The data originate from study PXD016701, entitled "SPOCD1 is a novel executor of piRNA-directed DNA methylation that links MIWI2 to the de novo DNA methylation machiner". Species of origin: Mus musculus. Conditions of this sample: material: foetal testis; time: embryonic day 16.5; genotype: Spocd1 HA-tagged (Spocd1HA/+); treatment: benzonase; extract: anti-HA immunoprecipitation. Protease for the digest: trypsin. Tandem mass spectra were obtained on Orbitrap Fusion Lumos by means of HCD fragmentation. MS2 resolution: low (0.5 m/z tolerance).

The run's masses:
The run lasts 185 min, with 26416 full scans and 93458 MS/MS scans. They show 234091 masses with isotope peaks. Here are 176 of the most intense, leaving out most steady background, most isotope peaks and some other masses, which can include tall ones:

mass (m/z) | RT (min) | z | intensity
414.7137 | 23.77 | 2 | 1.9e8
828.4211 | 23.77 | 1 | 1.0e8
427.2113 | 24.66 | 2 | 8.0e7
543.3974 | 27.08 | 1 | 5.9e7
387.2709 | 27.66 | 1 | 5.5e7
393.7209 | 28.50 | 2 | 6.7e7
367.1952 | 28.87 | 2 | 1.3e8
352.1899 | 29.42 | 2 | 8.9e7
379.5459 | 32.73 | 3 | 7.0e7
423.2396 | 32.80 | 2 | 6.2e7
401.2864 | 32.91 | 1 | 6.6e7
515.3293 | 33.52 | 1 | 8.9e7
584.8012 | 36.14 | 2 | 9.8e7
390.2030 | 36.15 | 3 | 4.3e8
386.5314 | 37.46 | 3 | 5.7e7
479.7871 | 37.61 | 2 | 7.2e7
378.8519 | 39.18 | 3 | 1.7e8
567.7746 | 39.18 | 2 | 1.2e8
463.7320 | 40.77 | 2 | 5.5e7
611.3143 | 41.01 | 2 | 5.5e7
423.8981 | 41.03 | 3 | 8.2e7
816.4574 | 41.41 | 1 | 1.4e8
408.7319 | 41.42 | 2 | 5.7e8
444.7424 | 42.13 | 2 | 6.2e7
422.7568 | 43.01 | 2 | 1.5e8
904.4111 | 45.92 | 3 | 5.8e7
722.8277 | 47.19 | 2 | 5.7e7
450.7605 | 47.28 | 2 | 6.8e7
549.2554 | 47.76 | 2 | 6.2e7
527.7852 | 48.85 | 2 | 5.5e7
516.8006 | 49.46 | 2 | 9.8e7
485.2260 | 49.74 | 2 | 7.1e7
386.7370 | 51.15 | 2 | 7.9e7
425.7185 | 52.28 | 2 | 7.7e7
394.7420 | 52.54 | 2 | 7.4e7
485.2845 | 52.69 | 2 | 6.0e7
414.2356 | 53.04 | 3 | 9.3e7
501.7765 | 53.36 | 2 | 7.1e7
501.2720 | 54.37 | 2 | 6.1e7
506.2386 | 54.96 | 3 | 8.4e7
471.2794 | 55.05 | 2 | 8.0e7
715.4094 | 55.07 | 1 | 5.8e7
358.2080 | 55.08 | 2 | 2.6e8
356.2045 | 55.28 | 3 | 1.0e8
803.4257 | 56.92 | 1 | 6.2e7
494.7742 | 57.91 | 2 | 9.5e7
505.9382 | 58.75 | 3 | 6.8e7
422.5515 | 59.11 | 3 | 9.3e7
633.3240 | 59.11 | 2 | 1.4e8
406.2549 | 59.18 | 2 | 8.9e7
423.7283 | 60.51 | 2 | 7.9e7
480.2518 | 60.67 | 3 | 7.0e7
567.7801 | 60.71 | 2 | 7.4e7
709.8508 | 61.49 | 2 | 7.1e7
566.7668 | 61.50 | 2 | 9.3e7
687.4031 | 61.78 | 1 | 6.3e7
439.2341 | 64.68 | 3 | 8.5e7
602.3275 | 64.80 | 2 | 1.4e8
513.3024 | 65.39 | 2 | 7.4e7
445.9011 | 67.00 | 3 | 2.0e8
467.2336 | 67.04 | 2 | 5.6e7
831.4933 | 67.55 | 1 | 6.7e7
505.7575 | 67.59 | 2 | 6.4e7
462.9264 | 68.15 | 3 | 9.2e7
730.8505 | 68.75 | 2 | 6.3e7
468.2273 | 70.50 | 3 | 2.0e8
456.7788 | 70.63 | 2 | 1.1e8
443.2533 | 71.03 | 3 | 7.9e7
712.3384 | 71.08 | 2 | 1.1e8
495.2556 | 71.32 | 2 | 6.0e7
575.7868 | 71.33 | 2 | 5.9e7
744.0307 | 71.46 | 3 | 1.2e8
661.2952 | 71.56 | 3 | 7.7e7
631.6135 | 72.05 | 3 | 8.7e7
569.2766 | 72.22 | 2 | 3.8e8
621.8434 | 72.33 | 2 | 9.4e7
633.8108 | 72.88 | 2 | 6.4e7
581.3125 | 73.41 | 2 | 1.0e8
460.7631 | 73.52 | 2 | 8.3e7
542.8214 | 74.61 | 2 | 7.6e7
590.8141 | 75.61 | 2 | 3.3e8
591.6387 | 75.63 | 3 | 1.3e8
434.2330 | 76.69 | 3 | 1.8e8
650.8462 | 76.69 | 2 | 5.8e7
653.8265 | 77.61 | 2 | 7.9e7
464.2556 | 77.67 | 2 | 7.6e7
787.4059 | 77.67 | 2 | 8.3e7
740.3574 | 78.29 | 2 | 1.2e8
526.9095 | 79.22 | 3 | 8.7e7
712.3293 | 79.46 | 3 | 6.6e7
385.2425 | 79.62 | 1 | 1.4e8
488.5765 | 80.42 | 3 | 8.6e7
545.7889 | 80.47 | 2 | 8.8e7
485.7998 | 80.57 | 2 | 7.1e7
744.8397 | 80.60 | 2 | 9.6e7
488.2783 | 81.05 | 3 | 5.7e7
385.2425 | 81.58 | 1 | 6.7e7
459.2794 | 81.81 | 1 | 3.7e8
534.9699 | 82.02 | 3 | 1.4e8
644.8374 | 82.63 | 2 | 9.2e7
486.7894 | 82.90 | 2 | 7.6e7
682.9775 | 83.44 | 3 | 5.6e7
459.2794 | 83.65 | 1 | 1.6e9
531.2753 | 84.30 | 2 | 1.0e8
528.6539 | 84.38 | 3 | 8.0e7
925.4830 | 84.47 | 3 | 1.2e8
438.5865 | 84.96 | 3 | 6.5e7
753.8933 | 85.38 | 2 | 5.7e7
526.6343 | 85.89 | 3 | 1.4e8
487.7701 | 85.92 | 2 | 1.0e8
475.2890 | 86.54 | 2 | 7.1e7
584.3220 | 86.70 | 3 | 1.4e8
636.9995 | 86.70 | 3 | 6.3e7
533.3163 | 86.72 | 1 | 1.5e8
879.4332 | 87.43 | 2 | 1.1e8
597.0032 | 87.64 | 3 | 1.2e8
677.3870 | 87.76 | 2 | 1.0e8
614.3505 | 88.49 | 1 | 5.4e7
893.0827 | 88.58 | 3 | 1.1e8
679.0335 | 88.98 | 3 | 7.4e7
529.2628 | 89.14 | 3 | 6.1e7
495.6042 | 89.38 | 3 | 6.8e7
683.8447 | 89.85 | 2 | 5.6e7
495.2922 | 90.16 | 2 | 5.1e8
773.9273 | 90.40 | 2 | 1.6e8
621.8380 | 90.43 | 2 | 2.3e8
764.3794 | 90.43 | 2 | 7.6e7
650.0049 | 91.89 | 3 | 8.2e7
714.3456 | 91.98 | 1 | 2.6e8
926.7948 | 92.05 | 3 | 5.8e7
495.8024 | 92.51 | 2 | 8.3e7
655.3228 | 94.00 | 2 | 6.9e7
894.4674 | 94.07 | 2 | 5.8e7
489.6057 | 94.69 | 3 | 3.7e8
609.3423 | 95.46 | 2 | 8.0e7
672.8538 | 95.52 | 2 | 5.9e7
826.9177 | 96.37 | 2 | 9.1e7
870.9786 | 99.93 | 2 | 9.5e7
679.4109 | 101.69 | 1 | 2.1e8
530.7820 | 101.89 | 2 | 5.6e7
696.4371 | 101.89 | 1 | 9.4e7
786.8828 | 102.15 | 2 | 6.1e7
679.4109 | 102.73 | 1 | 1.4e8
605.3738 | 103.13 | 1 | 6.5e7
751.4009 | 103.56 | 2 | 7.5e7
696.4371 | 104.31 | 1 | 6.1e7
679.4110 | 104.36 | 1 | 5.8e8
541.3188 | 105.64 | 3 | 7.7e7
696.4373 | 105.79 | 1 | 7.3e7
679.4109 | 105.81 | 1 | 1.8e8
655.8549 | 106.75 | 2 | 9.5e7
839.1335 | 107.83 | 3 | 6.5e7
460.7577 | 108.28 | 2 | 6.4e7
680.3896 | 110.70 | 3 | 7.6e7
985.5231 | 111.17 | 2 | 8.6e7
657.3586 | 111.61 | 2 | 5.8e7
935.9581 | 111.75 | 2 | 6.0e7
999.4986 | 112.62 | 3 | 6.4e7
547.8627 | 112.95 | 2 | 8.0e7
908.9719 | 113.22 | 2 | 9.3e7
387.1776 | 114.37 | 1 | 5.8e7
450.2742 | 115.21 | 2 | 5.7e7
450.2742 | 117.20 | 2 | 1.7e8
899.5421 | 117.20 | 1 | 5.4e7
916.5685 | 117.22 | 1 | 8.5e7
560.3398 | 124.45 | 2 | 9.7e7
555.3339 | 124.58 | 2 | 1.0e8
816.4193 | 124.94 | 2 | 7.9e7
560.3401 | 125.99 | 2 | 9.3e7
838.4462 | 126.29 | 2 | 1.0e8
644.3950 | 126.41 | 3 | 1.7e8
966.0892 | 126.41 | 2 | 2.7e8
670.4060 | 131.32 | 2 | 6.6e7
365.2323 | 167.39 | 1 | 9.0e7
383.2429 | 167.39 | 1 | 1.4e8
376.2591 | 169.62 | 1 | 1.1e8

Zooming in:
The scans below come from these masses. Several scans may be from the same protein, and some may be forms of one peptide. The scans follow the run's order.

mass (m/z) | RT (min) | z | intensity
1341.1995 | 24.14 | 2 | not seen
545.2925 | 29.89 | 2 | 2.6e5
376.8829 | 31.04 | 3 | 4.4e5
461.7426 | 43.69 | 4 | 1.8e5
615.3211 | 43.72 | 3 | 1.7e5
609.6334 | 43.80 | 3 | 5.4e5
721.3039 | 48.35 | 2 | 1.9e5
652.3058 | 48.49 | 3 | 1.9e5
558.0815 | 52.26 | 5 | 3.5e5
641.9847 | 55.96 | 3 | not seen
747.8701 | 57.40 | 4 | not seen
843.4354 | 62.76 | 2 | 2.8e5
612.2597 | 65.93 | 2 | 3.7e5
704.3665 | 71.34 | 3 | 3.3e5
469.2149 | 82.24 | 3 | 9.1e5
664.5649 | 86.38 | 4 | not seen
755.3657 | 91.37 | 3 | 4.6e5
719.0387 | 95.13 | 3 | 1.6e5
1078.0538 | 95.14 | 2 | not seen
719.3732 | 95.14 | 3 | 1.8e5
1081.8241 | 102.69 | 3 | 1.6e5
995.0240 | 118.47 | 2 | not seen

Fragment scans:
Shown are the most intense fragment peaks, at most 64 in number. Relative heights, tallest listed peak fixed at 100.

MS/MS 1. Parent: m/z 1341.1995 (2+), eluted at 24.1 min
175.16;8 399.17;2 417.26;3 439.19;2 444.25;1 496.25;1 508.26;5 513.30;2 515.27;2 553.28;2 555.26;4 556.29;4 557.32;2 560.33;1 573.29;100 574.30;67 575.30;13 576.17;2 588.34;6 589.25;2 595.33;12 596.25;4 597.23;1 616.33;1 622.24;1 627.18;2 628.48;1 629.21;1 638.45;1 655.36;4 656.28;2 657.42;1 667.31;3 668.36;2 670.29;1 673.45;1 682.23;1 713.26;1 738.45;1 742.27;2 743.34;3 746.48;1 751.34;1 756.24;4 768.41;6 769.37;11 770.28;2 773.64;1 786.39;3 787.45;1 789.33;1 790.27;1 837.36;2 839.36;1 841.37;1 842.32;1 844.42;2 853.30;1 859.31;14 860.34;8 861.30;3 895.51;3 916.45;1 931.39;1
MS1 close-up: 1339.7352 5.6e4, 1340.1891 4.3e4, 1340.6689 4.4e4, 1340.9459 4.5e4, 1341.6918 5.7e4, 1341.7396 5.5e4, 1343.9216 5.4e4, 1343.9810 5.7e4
Peak assignments: no assignments
Peptide call: unidentified

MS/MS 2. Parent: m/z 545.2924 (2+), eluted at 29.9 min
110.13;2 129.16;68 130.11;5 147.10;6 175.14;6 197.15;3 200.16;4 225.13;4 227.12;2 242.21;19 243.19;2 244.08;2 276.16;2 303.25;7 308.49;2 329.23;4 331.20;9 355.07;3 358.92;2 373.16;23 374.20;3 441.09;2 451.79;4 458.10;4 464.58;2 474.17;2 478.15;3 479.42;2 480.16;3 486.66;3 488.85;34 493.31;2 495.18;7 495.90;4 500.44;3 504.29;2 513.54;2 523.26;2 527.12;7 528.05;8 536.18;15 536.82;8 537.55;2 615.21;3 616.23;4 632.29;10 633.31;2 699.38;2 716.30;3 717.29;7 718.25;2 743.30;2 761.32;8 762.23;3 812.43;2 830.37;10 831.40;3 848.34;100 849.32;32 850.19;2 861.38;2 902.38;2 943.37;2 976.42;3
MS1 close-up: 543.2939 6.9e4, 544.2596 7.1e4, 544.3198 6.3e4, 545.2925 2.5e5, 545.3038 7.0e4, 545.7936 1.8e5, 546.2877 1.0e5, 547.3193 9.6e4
Peak assignments: 147.10 y1 | 276.16 y2 | 373.16 y3 | 474.17 y4 | 632.29 y6 | 761.32 y7 | 848.34 y8 | 976.42 y9 | 488.85 y9^2 | 242.21 b2 | 329.23 b3 | 458.10 b4 | 616.23 b6 | 717.29 b7 | 943.37 b9 | 129.16 y1-H2O | 355.07 y3-H2O | 615.21 y6-NH3 | 743.30 y7-H2O | 830.37 y8-H2O | 225.13 b2-NH3 | 699.38 b7-H2O | 536.18 parent-H2O^2 | 374.20 y3 13C | 633.31 y6 13C | 718.25 b7 13C | 762.23 y7 13C | 849.32 y8 13C
Peptide call: LKSEGTTPEK - very strong, 99%

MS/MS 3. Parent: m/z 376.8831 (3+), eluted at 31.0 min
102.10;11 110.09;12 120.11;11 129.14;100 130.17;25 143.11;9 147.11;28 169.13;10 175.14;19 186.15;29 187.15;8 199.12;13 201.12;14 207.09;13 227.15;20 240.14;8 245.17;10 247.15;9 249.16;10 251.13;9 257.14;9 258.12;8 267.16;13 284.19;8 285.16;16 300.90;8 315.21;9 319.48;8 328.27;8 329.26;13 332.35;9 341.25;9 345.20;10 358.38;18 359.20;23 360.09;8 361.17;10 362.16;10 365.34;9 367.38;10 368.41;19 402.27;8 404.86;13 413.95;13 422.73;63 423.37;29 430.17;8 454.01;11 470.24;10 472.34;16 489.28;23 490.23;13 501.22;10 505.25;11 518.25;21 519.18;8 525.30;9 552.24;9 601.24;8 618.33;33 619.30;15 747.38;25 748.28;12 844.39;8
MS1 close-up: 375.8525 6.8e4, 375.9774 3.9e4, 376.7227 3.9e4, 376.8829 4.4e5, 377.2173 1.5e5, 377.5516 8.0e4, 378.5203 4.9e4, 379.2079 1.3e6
Peak assignments: 147.11 y1 | 402.27 y3 | 489.28 y4 | 245.17 y4^2 | 618.33 y5 | 747.38 y6 | 844.39 y7 | 422.73 y7^2 | 186.15 b2 | 285.16 b3 | 143.11 b3^2 | 328.27 b9^3 | 129.14 y1-H2O | 601.24 y5-NH3 | 169.13 b2-NH3 | 267.16 b3-H2O | 404.86 b8-H2O^2 | 257.14 a3 | 413.95 b8^2 or y7-H2O^2 | 472.34 y8^2 or y4-NH3 | 619.30 y5 13C | 748.28 y6 13C
Peptide call: GKVPEESVRK - very strong, 99%

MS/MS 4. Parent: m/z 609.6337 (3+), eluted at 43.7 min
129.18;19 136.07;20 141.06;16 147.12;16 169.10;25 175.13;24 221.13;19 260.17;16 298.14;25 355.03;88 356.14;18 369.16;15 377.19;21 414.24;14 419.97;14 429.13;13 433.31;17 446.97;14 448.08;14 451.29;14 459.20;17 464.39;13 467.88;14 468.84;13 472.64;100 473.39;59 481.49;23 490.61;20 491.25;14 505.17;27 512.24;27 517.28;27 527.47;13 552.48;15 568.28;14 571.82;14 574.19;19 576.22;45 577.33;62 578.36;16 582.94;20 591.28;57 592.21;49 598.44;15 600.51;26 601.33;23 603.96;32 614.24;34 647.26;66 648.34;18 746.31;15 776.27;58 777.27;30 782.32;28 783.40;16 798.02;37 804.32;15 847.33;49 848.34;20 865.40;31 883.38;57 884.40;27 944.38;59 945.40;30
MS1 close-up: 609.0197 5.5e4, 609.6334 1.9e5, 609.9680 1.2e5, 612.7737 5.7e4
Peak assignments: 175.13 y1 | 377.19 y3 | 505.17 y4 | 576.22 y5 | 647.26 y6 | 776.27 y7 | 847.33 y8 | 944.38 y9 | 472.64 y9^2 | 414.24 b4 | 614.24 b6 | 782.32 b8 | 883.38 b9 | 490.61 b10^2 | 591.28 b12^2 | 865.40 b9-H2O | 433.31 b9-H2O^2 | 517.28 b11-H2O^2 | 603.96 parent-H2O^3 | 648.34 y6 13C | 777.27 y7 13C | 783.40 b8 13C | 848.34 y8 13C | 884.40 b9 13C | 945.40 y9 13C
Peptide call: SPTKAEPATPAEAAQSDR - very strong, 99%

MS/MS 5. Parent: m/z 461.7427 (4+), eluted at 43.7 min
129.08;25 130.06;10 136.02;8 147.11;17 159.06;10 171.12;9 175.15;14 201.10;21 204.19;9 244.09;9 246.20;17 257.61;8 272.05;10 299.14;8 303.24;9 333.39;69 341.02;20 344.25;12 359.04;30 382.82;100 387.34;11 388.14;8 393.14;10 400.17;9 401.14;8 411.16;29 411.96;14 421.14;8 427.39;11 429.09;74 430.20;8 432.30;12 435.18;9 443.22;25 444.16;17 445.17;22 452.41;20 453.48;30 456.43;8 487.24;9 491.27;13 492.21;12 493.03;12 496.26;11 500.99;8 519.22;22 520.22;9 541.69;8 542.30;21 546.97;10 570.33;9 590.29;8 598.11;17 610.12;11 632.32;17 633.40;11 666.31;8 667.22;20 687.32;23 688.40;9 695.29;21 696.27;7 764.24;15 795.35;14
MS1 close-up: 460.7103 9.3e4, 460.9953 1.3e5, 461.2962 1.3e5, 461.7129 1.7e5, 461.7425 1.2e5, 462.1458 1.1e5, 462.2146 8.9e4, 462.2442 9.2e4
Peak assignments: 175.15 y1 | 303.24 y2 | 491.27 y4 | 590.29 y5 | 687.32 y6 | 429.09 b4 | 542.30 b5 | 421.14 b8^2 | 411.16 b4-H2O | 430.20 b4 13C | 688.40 y6 13C
Peptide call: NAKDIPSDTQSPVSTKR - very strong, 99%

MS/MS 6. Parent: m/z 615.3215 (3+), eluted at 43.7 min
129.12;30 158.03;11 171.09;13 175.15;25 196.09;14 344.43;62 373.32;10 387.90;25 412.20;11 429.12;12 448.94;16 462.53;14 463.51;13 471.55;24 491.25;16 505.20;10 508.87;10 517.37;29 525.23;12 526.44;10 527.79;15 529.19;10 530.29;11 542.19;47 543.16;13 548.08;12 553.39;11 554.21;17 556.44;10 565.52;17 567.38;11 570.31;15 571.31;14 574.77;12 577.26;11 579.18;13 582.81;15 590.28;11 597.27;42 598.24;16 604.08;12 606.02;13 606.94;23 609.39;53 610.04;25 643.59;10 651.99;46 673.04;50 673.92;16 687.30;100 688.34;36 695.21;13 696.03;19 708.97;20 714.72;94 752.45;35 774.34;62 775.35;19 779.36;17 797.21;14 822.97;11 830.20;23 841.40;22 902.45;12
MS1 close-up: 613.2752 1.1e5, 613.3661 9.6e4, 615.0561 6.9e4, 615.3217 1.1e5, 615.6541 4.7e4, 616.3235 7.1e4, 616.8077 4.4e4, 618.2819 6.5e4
Same neutral mass as scan 5, in a different charge state and at about the same time. Shared peaks include that scan's b4, b5, y1, y4, y5 and y6.
Peak assignments: 175.15 y1 | 491.25 y4 | 590.28 y5 | 687.30 y6 | 774.34 y7 | 902.45 y8 | 651.99 y12^2 | 429.12 b4 | 542.19 b5 | 841.40 b8 | 471.55 b9^2 | 579.18 b11^2 | 525.23 b5-NH3 | 570.31 b11-H2O^2 | 158.03 a2 or y1-NH3 | 412.20 b8-H2O^2 or b4-NH3 | 609.39 parent-H2O^3 | 543.16 b5 13C | 688.34 y6 13C | 775.35 y7 13C
Peptide call: NAKDIPSDTQSPVSTKR - very strong, 99%

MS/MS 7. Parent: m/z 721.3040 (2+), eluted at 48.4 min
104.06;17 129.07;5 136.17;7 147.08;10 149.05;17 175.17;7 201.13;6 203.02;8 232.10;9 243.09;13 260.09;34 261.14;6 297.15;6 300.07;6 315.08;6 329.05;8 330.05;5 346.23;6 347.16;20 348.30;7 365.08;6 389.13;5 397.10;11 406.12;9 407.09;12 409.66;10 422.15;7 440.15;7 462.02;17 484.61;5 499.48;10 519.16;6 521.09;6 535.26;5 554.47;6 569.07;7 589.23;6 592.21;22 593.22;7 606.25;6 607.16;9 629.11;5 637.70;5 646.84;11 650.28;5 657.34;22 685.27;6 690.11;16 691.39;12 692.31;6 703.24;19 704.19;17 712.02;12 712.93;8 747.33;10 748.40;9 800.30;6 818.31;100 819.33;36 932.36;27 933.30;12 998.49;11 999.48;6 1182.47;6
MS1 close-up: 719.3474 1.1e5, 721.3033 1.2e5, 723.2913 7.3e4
Peak assignments: 175.17 y1 | 406.12 y4 | 535.26 y5 | 592.21 y6 | 818.31 y8 | 409.66 y8^2 | 932.36 y9 | 260.09 b2 | 347.16 b3 | 389.13 y4-NH3 | 800.30 y8-H2O | 646.84 y12-H2O^2 | 243.09 b2-NH3 | 329.05 b3-H2O | 606.25 b5-H2O | 607.16 b5-NH3 | 232.10 y2 or a2 | 703.24 b6-H2O or y7-H2O | 136.17 immonium Y | 593.22 y6 13C | 819.33 y8 13C | 933.30 y9 13C
Peptide call: MQSYNPEGESSGR - very strong, 99%

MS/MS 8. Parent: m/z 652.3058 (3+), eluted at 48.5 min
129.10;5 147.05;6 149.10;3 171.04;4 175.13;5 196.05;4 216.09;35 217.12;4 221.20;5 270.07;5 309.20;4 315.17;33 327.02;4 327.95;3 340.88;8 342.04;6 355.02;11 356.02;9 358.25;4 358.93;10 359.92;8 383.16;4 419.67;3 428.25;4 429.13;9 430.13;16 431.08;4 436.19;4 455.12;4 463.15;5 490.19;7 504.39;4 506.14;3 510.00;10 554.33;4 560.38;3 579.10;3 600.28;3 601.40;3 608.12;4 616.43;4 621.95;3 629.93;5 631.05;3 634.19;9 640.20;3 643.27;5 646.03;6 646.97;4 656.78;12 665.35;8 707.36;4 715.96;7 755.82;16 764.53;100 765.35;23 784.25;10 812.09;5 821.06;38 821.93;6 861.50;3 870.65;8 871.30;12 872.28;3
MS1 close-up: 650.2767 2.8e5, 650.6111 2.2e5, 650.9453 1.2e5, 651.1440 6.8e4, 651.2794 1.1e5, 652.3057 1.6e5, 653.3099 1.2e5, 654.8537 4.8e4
Peak assignments: 175.13 y1 | 463.15 y3 | 600.28 y4 | 784.25 y6 | 871.30 y7 | 665.35 y11^2 | 715.96 y12^2 | 764.53 y13^2 | 510.00 y13^3 | 821.06 y14^2 | 870.65 y15^2 | 216.09 b2 | 315.17 b3 | 428.25 b4 | 755.82 y13-NH3^2 or y13-H2O^2 | 872.28 y7 13C
Peptide call: TNVLPTQQSDSPSHC(+57.02)QR - very strong, 99%

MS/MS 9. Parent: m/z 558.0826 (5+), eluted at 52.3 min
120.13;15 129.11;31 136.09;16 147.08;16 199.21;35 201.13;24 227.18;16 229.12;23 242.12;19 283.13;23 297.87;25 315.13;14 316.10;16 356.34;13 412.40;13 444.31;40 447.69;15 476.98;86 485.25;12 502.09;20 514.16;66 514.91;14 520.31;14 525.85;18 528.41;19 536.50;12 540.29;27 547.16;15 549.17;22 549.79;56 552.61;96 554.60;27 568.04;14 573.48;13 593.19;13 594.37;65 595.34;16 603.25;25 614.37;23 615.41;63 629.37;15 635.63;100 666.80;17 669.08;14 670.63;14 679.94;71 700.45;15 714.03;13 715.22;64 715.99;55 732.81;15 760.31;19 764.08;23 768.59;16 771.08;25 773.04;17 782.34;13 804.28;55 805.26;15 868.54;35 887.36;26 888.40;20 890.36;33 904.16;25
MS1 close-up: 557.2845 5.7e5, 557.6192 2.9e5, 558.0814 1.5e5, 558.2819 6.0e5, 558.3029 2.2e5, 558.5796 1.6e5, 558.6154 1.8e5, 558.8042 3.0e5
Peak assignments: 528.41 y4 | 568.04 y9^2 | 768.59 y13^2 | 804.28 y14^2 | 536.50 y14^3 | 868.54 y15^2 | 904.16 y16^2 | 635.63 y17^3 | 485.25 b5 | 614.37 b6 | 356.34 b7^2 | 782.34 b8 | 669.08 y11^2 or y18^3 | 554.60 parent-H2O^5
Peptide call: SPTKAEPATPAEAAQSDRHSLLEHSR - very strong, 99%

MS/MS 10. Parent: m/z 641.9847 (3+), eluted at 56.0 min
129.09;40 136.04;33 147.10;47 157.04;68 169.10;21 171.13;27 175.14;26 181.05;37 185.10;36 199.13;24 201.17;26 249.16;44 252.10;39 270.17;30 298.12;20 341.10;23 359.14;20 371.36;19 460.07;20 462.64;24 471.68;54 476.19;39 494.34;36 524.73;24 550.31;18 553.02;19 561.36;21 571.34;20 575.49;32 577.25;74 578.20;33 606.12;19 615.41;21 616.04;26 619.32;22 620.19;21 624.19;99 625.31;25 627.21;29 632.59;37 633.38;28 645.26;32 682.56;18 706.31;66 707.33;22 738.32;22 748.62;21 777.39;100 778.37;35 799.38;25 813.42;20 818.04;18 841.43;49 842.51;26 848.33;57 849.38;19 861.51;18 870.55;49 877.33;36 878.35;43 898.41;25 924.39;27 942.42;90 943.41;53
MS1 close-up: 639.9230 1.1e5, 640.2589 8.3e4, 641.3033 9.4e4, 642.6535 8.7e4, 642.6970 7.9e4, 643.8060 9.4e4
Peak assignments: 175.14 y1 | 476.19 y4 | 577.25 y5 | 706.31 y6 | 777.39 y7 | 848.33 y8 | 460.07 y9^2 | 870.55 y17^2 | 185.10 b2 | 818.04 y16-H2O^2 | 157.04 y1-H2O or a2 | 861.51 b8 or y17-H2O^2 | 578.20 y5 13C | 707.33 y6 13C | 778.37 y7 13C | 849.38 y8 13C
Peptide call: ALSEKFQGSGAAAETTEAR - very strong, 99%

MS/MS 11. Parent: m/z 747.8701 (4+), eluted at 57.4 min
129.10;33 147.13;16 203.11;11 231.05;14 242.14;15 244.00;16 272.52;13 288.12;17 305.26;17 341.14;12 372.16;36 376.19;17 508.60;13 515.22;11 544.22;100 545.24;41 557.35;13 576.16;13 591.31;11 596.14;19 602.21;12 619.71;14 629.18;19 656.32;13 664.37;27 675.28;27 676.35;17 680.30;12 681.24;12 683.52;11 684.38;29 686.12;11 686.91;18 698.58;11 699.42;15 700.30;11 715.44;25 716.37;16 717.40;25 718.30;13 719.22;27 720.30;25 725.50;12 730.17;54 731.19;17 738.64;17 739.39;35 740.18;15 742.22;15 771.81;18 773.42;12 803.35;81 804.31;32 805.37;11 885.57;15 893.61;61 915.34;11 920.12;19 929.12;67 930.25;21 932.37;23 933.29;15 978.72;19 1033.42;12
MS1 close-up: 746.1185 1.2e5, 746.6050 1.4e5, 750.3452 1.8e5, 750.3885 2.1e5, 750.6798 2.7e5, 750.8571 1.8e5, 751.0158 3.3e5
Against scan 2, this peptide measures about 1898.88 Da heavier. The peaks in common include that scan's b2, b7 and y1.
Peak assignments: 147.13 y1 | 305.26 y3 | 376.19 y4 | 544.22 y6 | 675.28 y7 | 803.35 y9 | 932.37 y10 | 1033.42 y11 | 602.21 y13^2 | 242.14 b2 | 515.22 b5 | 717.40 b7 | 664.37 b13^2 | 771.81 b15^2 | 893.61 b17^2 | 929.12 b18^2 | 978.72 b19^2 | 129.10 y1-H2O | 288.12 y3-NH3 | 545.24 y6 13C | 718.30 b7 13C | 804.31 y9 13C | 933.29 y10 13C
Peptide call: LKSEGTTPEKNAASQQDAVTEGAMPAATGK - very strong, 99%

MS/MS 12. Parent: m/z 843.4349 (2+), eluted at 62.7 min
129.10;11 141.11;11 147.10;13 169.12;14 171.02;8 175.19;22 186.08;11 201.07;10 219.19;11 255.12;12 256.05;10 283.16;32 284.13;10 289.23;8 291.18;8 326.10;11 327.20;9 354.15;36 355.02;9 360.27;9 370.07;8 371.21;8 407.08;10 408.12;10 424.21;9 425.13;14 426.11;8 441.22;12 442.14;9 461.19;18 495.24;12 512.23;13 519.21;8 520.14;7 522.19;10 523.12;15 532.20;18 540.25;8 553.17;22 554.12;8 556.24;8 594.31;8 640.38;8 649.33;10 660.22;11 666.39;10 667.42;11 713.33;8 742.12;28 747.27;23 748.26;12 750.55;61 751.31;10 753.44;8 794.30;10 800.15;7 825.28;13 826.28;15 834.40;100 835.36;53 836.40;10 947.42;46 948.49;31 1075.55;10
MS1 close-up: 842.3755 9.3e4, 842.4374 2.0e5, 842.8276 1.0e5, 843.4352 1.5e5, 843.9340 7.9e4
Peak assignments: 175.19 y1 | 289.23 y2 | 360.27 y3 | 461.19 y4 | 532.20 y5 | 660.22 y6 | 747.27 y7 | 947.42 y9 | 1075.55 y10 | 666.39 y13^2 | 750.55 y15^2 | 284.13 b3 | 540.25 b6 | 169.12 b2-H2O | 522.19 b6-H2O | 523.12 b6-NH3 | 594.31 b7-NH3 | 441.22 a5 | 512.23 a6 | 748.26 y7 13C | 948.49 y9 13C
Peptide call: VSPANAAQISSQATANR - very strong, 99%

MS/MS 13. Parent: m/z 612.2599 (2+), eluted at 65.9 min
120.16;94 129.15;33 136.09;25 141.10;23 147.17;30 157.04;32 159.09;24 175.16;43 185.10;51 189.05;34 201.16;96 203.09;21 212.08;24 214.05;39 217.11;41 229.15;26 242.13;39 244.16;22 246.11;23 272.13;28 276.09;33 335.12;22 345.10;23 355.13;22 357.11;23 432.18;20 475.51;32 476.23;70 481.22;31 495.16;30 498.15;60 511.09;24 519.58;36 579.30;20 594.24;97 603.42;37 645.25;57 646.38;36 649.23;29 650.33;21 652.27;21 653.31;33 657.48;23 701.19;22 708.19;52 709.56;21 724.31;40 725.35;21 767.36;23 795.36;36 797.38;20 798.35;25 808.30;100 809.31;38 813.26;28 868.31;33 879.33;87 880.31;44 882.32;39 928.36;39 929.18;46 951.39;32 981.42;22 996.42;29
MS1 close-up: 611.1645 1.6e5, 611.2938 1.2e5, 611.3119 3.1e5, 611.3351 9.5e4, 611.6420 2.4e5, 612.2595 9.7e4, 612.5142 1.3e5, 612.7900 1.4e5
Peak assignments: 175.16 y1 | 335.12 y2 | 498.15 y3 | 645.25 y4 | 808.30 y5 | 879.33 y6 | 217.11 b2 | 345.10 b3 | 579.30 b5 | 157.04 y1-H2O | 189.05 a2 | 603.42 parent-H2O^2 | 120.16 immonium F | 136.09 immonium Y | 809.31 y5 13C | 880.31 y6 13C
Peptide call: SEQAYFYC(+57.02)R - very strong, 99%

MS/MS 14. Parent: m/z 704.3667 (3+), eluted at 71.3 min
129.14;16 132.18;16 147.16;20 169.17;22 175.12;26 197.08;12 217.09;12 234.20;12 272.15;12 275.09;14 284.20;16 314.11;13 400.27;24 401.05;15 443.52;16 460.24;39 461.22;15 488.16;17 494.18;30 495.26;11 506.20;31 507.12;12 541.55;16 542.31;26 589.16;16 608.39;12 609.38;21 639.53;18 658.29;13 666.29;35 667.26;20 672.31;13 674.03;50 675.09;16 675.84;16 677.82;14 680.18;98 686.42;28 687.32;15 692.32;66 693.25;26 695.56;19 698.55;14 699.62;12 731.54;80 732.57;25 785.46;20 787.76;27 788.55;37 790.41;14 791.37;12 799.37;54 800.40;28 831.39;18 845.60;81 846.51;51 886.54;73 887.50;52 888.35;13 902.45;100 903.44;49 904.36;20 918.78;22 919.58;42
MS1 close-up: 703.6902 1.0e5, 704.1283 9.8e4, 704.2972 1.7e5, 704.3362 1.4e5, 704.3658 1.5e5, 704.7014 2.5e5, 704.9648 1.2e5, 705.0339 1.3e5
Peak assignments: 147.16 y1 | 234.20 y2 | 460.24 y4 | 589.16 y5 | 799.37 y7 | 886.54 y8 | 129.14 y1-H2O | 217.09 y2-NH3 | 698.55 parent-H2O^3 | 461.22 y4 13C | 887.50 y8 13C
Peptide call: EKLSQVN(+0.98)GATPVSPIEPESK - strong, 85%

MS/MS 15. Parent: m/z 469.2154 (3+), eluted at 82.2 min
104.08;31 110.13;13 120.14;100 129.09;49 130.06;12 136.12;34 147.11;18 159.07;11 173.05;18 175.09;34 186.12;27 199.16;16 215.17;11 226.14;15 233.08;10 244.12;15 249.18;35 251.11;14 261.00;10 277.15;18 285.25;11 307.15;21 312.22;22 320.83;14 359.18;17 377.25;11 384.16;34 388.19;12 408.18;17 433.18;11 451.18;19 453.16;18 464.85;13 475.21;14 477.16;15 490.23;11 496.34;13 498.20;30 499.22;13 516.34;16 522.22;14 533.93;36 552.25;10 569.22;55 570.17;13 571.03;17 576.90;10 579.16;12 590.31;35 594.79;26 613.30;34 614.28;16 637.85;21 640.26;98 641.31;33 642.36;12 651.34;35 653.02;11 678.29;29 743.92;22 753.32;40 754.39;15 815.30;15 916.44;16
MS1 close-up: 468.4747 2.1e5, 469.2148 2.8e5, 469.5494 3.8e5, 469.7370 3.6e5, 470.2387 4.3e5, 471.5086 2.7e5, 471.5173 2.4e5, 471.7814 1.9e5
Peak assignments: 175.09 y1 | 312.22 y2 | 498.20 y3 | 569.22 y4 | 285.25 y4^2 | 640.26 y5 | 320.83 y5^2 | 753.32 y6 | 377.25 y6^2 | 916.44 y7 | 516.34 y8^2 | 637.85 y11^2 | 490.23 b5 | 384.16 b7^2 | 552.25 y4-NH3 or y9^2 | 104.08 immonium M | 110.13 immonium H | 136.12 immonium Y | 159.07 immonium W | 499.22 y3 13C | 570.17 y4 13C | 641.31 y5 13C | 754.39 y6 13C
Peptide call: MGDADYLAAWHR - very strong, 99%

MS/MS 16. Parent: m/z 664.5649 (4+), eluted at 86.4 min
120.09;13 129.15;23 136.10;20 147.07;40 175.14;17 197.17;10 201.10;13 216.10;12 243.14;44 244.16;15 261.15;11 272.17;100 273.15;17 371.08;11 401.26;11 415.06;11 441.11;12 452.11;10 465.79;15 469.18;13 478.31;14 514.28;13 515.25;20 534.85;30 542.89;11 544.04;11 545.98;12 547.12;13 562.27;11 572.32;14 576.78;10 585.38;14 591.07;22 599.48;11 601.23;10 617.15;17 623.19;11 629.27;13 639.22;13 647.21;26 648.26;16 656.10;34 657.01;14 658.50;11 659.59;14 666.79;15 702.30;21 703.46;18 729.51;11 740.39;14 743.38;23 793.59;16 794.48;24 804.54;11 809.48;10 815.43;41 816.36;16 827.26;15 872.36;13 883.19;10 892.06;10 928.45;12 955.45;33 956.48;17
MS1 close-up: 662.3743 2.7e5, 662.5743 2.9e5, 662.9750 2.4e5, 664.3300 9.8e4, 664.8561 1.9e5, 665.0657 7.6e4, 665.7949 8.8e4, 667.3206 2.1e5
Peak assignments: 175.14 y1 | 272.17 y2 | 515.25 y4 | 872.36 y7 | 666.79 y11^2 | 572.32 b5 | 892.06 b16^2 | 261.15 b2-H2O | 743.38 y6 or b13^2 | 120.09 immonium F | 136.10 immonium Y
Peptide call: YDGVHFSVSDSKYTPVEDLQDPR via the M+1 peak - very strong, 99%

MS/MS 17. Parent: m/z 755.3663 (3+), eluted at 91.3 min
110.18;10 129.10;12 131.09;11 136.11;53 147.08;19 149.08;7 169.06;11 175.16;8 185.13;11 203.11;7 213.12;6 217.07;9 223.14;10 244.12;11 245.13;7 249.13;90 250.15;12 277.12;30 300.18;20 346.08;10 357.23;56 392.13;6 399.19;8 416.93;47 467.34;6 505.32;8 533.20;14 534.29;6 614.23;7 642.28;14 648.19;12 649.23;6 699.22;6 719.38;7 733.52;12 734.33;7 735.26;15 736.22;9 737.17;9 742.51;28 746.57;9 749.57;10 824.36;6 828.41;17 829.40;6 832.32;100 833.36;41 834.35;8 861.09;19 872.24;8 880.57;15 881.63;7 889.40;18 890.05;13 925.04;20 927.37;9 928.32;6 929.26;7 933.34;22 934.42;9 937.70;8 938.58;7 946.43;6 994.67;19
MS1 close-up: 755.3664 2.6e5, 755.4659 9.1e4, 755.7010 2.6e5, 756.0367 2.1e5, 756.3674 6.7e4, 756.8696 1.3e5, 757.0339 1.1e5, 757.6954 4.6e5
Peak assignments: 175.16 y1 | 533.20 y4 | 648.19 y5 | 735.26 y6 | 832.32 y7 | 416.93 y7^2 | 933.34 y8 | 467.34 y8^2 | 742.51 y13^2 | 880.57 y15^2 | 277.12 b2 | 505.32 b4 | 249.13 a2 | 994.67 y17^2 or b17^2 | 749.57 parent-H2O^3 | 136.11 immonium Y | 534.29 y4 13C | 649.23 y5 13C | 736.22 y6 13C | 833.36 y7 13C | 934.42 y8 13C
Peptide call: YILDYLHGEVQTPSDEQTR - very strong, 99%

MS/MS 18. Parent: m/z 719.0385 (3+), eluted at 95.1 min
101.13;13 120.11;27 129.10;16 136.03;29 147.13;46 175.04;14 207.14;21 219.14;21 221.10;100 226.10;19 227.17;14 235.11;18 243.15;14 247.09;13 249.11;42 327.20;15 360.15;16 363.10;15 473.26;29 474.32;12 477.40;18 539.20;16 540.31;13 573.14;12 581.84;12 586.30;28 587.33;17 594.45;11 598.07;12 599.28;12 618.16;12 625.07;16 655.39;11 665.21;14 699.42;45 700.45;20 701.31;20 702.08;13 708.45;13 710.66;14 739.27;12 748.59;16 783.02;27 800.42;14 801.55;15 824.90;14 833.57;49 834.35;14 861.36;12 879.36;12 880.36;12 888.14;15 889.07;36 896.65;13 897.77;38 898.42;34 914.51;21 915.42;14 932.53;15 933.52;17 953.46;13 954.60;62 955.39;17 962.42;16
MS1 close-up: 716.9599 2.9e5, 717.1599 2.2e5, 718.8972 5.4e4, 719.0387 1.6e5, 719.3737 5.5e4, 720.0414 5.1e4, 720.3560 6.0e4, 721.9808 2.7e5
Peak assignments: 147.13 y1 | 360.15 y3 | 473.26 y4 | 586.30 y5 | 699.42 y6 | 800.42 y7 | 914.51 y8 | 539.20 y9^2 | 235.11 b2 | 363.10 b3 | 898.42 b16^2 | 129.10 y1-H2O | 207.14 a2 | 136.03 immonium Y | 474.32 y4 13C | 700.45 y6 13C | 915.42 y8 13C
Peptide call: AYQPQTSSTNYNTLILNVK - very strong, 99%

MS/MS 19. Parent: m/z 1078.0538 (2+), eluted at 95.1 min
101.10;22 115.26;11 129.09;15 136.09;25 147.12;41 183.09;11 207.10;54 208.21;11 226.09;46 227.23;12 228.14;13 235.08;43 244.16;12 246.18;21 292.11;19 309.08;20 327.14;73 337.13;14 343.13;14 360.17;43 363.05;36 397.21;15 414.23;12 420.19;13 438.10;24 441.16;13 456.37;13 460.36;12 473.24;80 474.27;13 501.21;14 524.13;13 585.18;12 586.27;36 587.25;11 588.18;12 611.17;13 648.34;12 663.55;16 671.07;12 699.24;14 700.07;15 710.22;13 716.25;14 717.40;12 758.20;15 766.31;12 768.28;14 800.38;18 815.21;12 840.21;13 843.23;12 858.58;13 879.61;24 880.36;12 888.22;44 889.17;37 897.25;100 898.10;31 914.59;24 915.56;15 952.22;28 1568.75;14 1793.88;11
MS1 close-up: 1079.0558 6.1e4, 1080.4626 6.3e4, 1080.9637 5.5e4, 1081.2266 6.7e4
Same neutral mass as scan 18, in a different charge state and at about the same time. Recurring here: that scan's b3, y1, y3, y4, y5, y6, y7 and y8.
Peak assignments: 147.12 y1 | 246.18 y2 | 360.17 y3 | 473.24 y4 | 586.27 y5 | 699.24 y6 | 800.38 y7 | 914.59 y8 | 897.25 y16^2 | 235.08 b2 | 363.05 b3 | 460.36 b4 | 588.18 b5 | 129.09 y1-H2O | 228.14 y2-H2O | 343.13 y3-NH3 | 456.37 y4-NH3 | 888.22 y16-H2O^2 | 671.07 b6-H2O | 758.20 b7-H2O | 207.10 a2 | 136.09 immonium Y | 474.27 y4 13C | 587.25 y5 13C | 915.56 y8 13C
Peptide call: AYQPQTSSTNYNTLILNVK - very strong, 99%

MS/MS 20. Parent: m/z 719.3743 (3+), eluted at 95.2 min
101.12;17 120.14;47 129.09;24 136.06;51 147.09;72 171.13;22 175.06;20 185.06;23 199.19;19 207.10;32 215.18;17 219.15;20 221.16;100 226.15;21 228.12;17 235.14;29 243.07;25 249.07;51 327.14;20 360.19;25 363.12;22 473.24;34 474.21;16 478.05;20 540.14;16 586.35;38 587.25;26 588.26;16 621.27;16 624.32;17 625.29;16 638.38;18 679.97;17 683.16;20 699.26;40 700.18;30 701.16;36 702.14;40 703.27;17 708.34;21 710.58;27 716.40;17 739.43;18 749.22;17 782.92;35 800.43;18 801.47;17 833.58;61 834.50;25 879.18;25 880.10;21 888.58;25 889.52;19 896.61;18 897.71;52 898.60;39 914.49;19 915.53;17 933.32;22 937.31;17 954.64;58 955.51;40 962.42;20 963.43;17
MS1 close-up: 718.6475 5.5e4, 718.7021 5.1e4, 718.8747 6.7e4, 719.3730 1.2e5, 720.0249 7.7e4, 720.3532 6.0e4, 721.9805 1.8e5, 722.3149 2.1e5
Peak assignments: 147.09 y1 | 360.19 y3 | 473.24 y4 | 586.35 y5 | 699.26 y6 | 800.43 y7 | 914.49 y8 | 235.14 b2 | 363.12 b3 | 621.27 b11^2 | 129.09 y1-H2O | 228.12 y2-H2O | 207.10 a2 | 136.06 immonium Y
Peptide call: AYQPQTSSTNYNTLILNVK via the M+1 peak - very strong, 99%

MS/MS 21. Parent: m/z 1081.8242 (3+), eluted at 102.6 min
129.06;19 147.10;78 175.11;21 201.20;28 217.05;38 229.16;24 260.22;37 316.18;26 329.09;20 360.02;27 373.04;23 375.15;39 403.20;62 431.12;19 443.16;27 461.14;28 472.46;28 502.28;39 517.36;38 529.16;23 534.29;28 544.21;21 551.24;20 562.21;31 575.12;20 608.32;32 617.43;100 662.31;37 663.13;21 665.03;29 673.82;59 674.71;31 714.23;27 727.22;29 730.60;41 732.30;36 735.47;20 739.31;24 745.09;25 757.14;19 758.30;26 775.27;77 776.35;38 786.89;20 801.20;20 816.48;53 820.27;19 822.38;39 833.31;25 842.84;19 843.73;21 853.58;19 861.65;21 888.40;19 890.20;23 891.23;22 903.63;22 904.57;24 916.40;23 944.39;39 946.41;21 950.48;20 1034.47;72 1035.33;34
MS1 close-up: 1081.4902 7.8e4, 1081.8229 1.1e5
Peak assignments: 147.10 y1 | 260.22 y2 | 375.15 y3 | 662.31 y6 | 822.38 y7 | 1034.47 y9 | 403.20 b4 | 502.28 b5 | 816.48 b8 | 944.39 b9 | 617.43 b12^2 | 673.82 b13^2 | 739.31 b14^2 | 853.58 b16^2 | 129.06 y1-H2O | 727.22 b7-H2O | 786.89 b15-H2O^2 | 916.40 a9 | 1035.33 y9 13C
Peptide call: ADTDVDKAQSSDLMLDTSSLDPDC(+57.02)SSIDIK via the M+1 peak - very strong, 99%

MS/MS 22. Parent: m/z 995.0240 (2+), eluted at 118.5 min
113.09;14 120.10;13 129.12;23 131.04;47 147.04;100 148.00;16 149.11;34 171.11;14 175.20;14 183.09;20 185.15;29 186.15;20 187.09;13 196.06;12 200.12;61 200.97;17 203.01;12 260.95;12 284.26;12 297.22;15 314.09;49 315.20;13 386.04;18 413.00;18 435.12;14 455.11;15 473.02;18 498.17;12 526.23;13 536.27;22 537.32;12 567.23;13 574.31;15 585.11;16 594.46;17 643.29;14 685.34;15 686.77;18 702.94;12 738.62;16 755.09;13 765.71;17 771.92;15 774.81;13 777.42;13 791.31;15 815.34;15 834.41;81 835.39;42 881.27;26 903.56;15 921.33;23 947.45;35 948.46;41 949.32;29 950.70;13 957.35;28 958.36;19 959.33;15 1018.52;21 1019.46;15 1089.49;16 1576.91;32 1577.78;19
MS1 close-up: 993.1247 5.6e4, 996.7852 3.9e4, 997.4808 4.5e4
Peak assignments: 175.20 y1 | 435.12 y3 | 536.27 y4 | 777.42 y6 | 834.41 y7 | 947.45 y8 | 1018.52 y9 | 1089.49 y10 | 702.94 y13^2 | 1576.91 y15 | 200.12 b2 | 314.09 b3 | 585.11 b6 | 183.09 b2-NH3 | 567.23 b6-H2O | 120.10 immonium F | 835.39 y7 13C | 1019.46 y9 13C | 1577.78 y15 13C
Peptide call: AQNVGDSEVAAIGQLTFLR - very strong, 99%

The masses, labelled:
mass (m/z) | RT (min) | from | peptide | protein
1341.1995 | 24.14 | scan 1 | unknown | -
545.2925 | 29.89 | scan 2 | LKSEGTTPEK | Mybbp1a
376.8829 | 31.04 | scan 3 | GKVPEESVRK | Hdac6
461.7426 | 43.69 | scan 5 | NAKDIPSDTQSPVSTKR | Mybbp1a
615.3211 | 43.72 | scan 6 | NAKDIPSDTQSPVSTKR | Mybbp1a
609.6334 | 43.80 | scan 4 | SPTKAEPATPAEAAQSDR | Mybbp1a
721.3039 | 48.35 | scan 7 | MQSYNPEGESSGR | Polr2m
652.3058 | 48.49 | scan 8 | TNVLPTQQSDSPSHC(+57.02)QR | Polr2m
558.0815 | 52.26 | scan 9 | SPTKAEPATPAEAAQSDRHSLLEHSR | Mybbp1a
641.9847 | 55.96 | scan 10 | ALSEKFQGSGAAAETTEAR | Setd1a
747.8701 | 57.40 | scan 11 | LKSEGTTPEKNAASQQDAVTEGAMPAATGK | Mybbp1a
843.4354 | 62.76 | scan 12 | VSPANAAQISSQATANR | Kctd18
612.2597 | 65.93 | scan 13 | SEQAYFYC(+57.02)R | Defb19
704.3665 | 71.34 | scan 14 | EKLSQVN(+0.98)GATPVSPIEPESK | Mybbp1a
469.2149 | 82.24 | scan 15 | MGDADYLAAWHR | Hdac6
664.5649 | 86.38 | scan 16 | YDGVHFSVSDSKYTPVEDLQDPR via the M+1 peak | Setd1a
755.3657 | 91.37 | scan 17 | YILDYLHGEVQTPSDEQTR | Kctd18
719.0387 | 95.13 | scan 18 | AYQPQTSSTNYNTLILNVK | Lama1
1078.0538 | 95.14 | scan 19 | AYQPQTSSTNYNTLILNVK | Lama1
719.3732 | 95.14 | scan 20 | AYQPQTSSTNYNTLILNVK via the M+1 peak | Lama1
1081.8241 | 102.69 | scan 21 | ADTDVDKAQSSDLMLDTSSLDPDC(+57.02)SSIDIK via the M+1 peak | Polr2m
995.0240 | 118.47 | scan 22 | AQNVGDSEVAAIGQLTFLR | Fbxl18

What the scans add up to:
- Scans 2, 4, 5, 6, 9, 11 and 14: 6 peptides of Myb-binding protein 1A (Mybbp1a, Q7TPV4). These scans cover residues 6-31, 1154-1170, 1185-1214 and 1268-1287 of its 1344 residues.
- Scans 3 and 15: 2 peptides of Protein deacetylase HDAC6 (Hdac6, Q9Z2V5). These scans cover residues 709-720 and 871-880 of its 1149 residues.
- Scans 7, 8 and 21: 3 peptides of DNA-directed RNA polymerase II subunit GRINL1A (Polr2m, Q6P6I6). These scans cover residues 92-121, 249-265 and 338-350 of its 366 residues.
- Scans 10 and 16: 2 peptides of Histone-lysine N-methyltransferase SETD1A (Setd1a, E9PYH6). These scans cover residues 42-64 and 199-217 of its 1716 residues.
- Scans 12 and 17: 2 peptides of Potassium channel tetramerisation domain containing 18 (Kctd18, E0CZ26). These scans cover residues 78-96 and 308-324 of its 429 residues.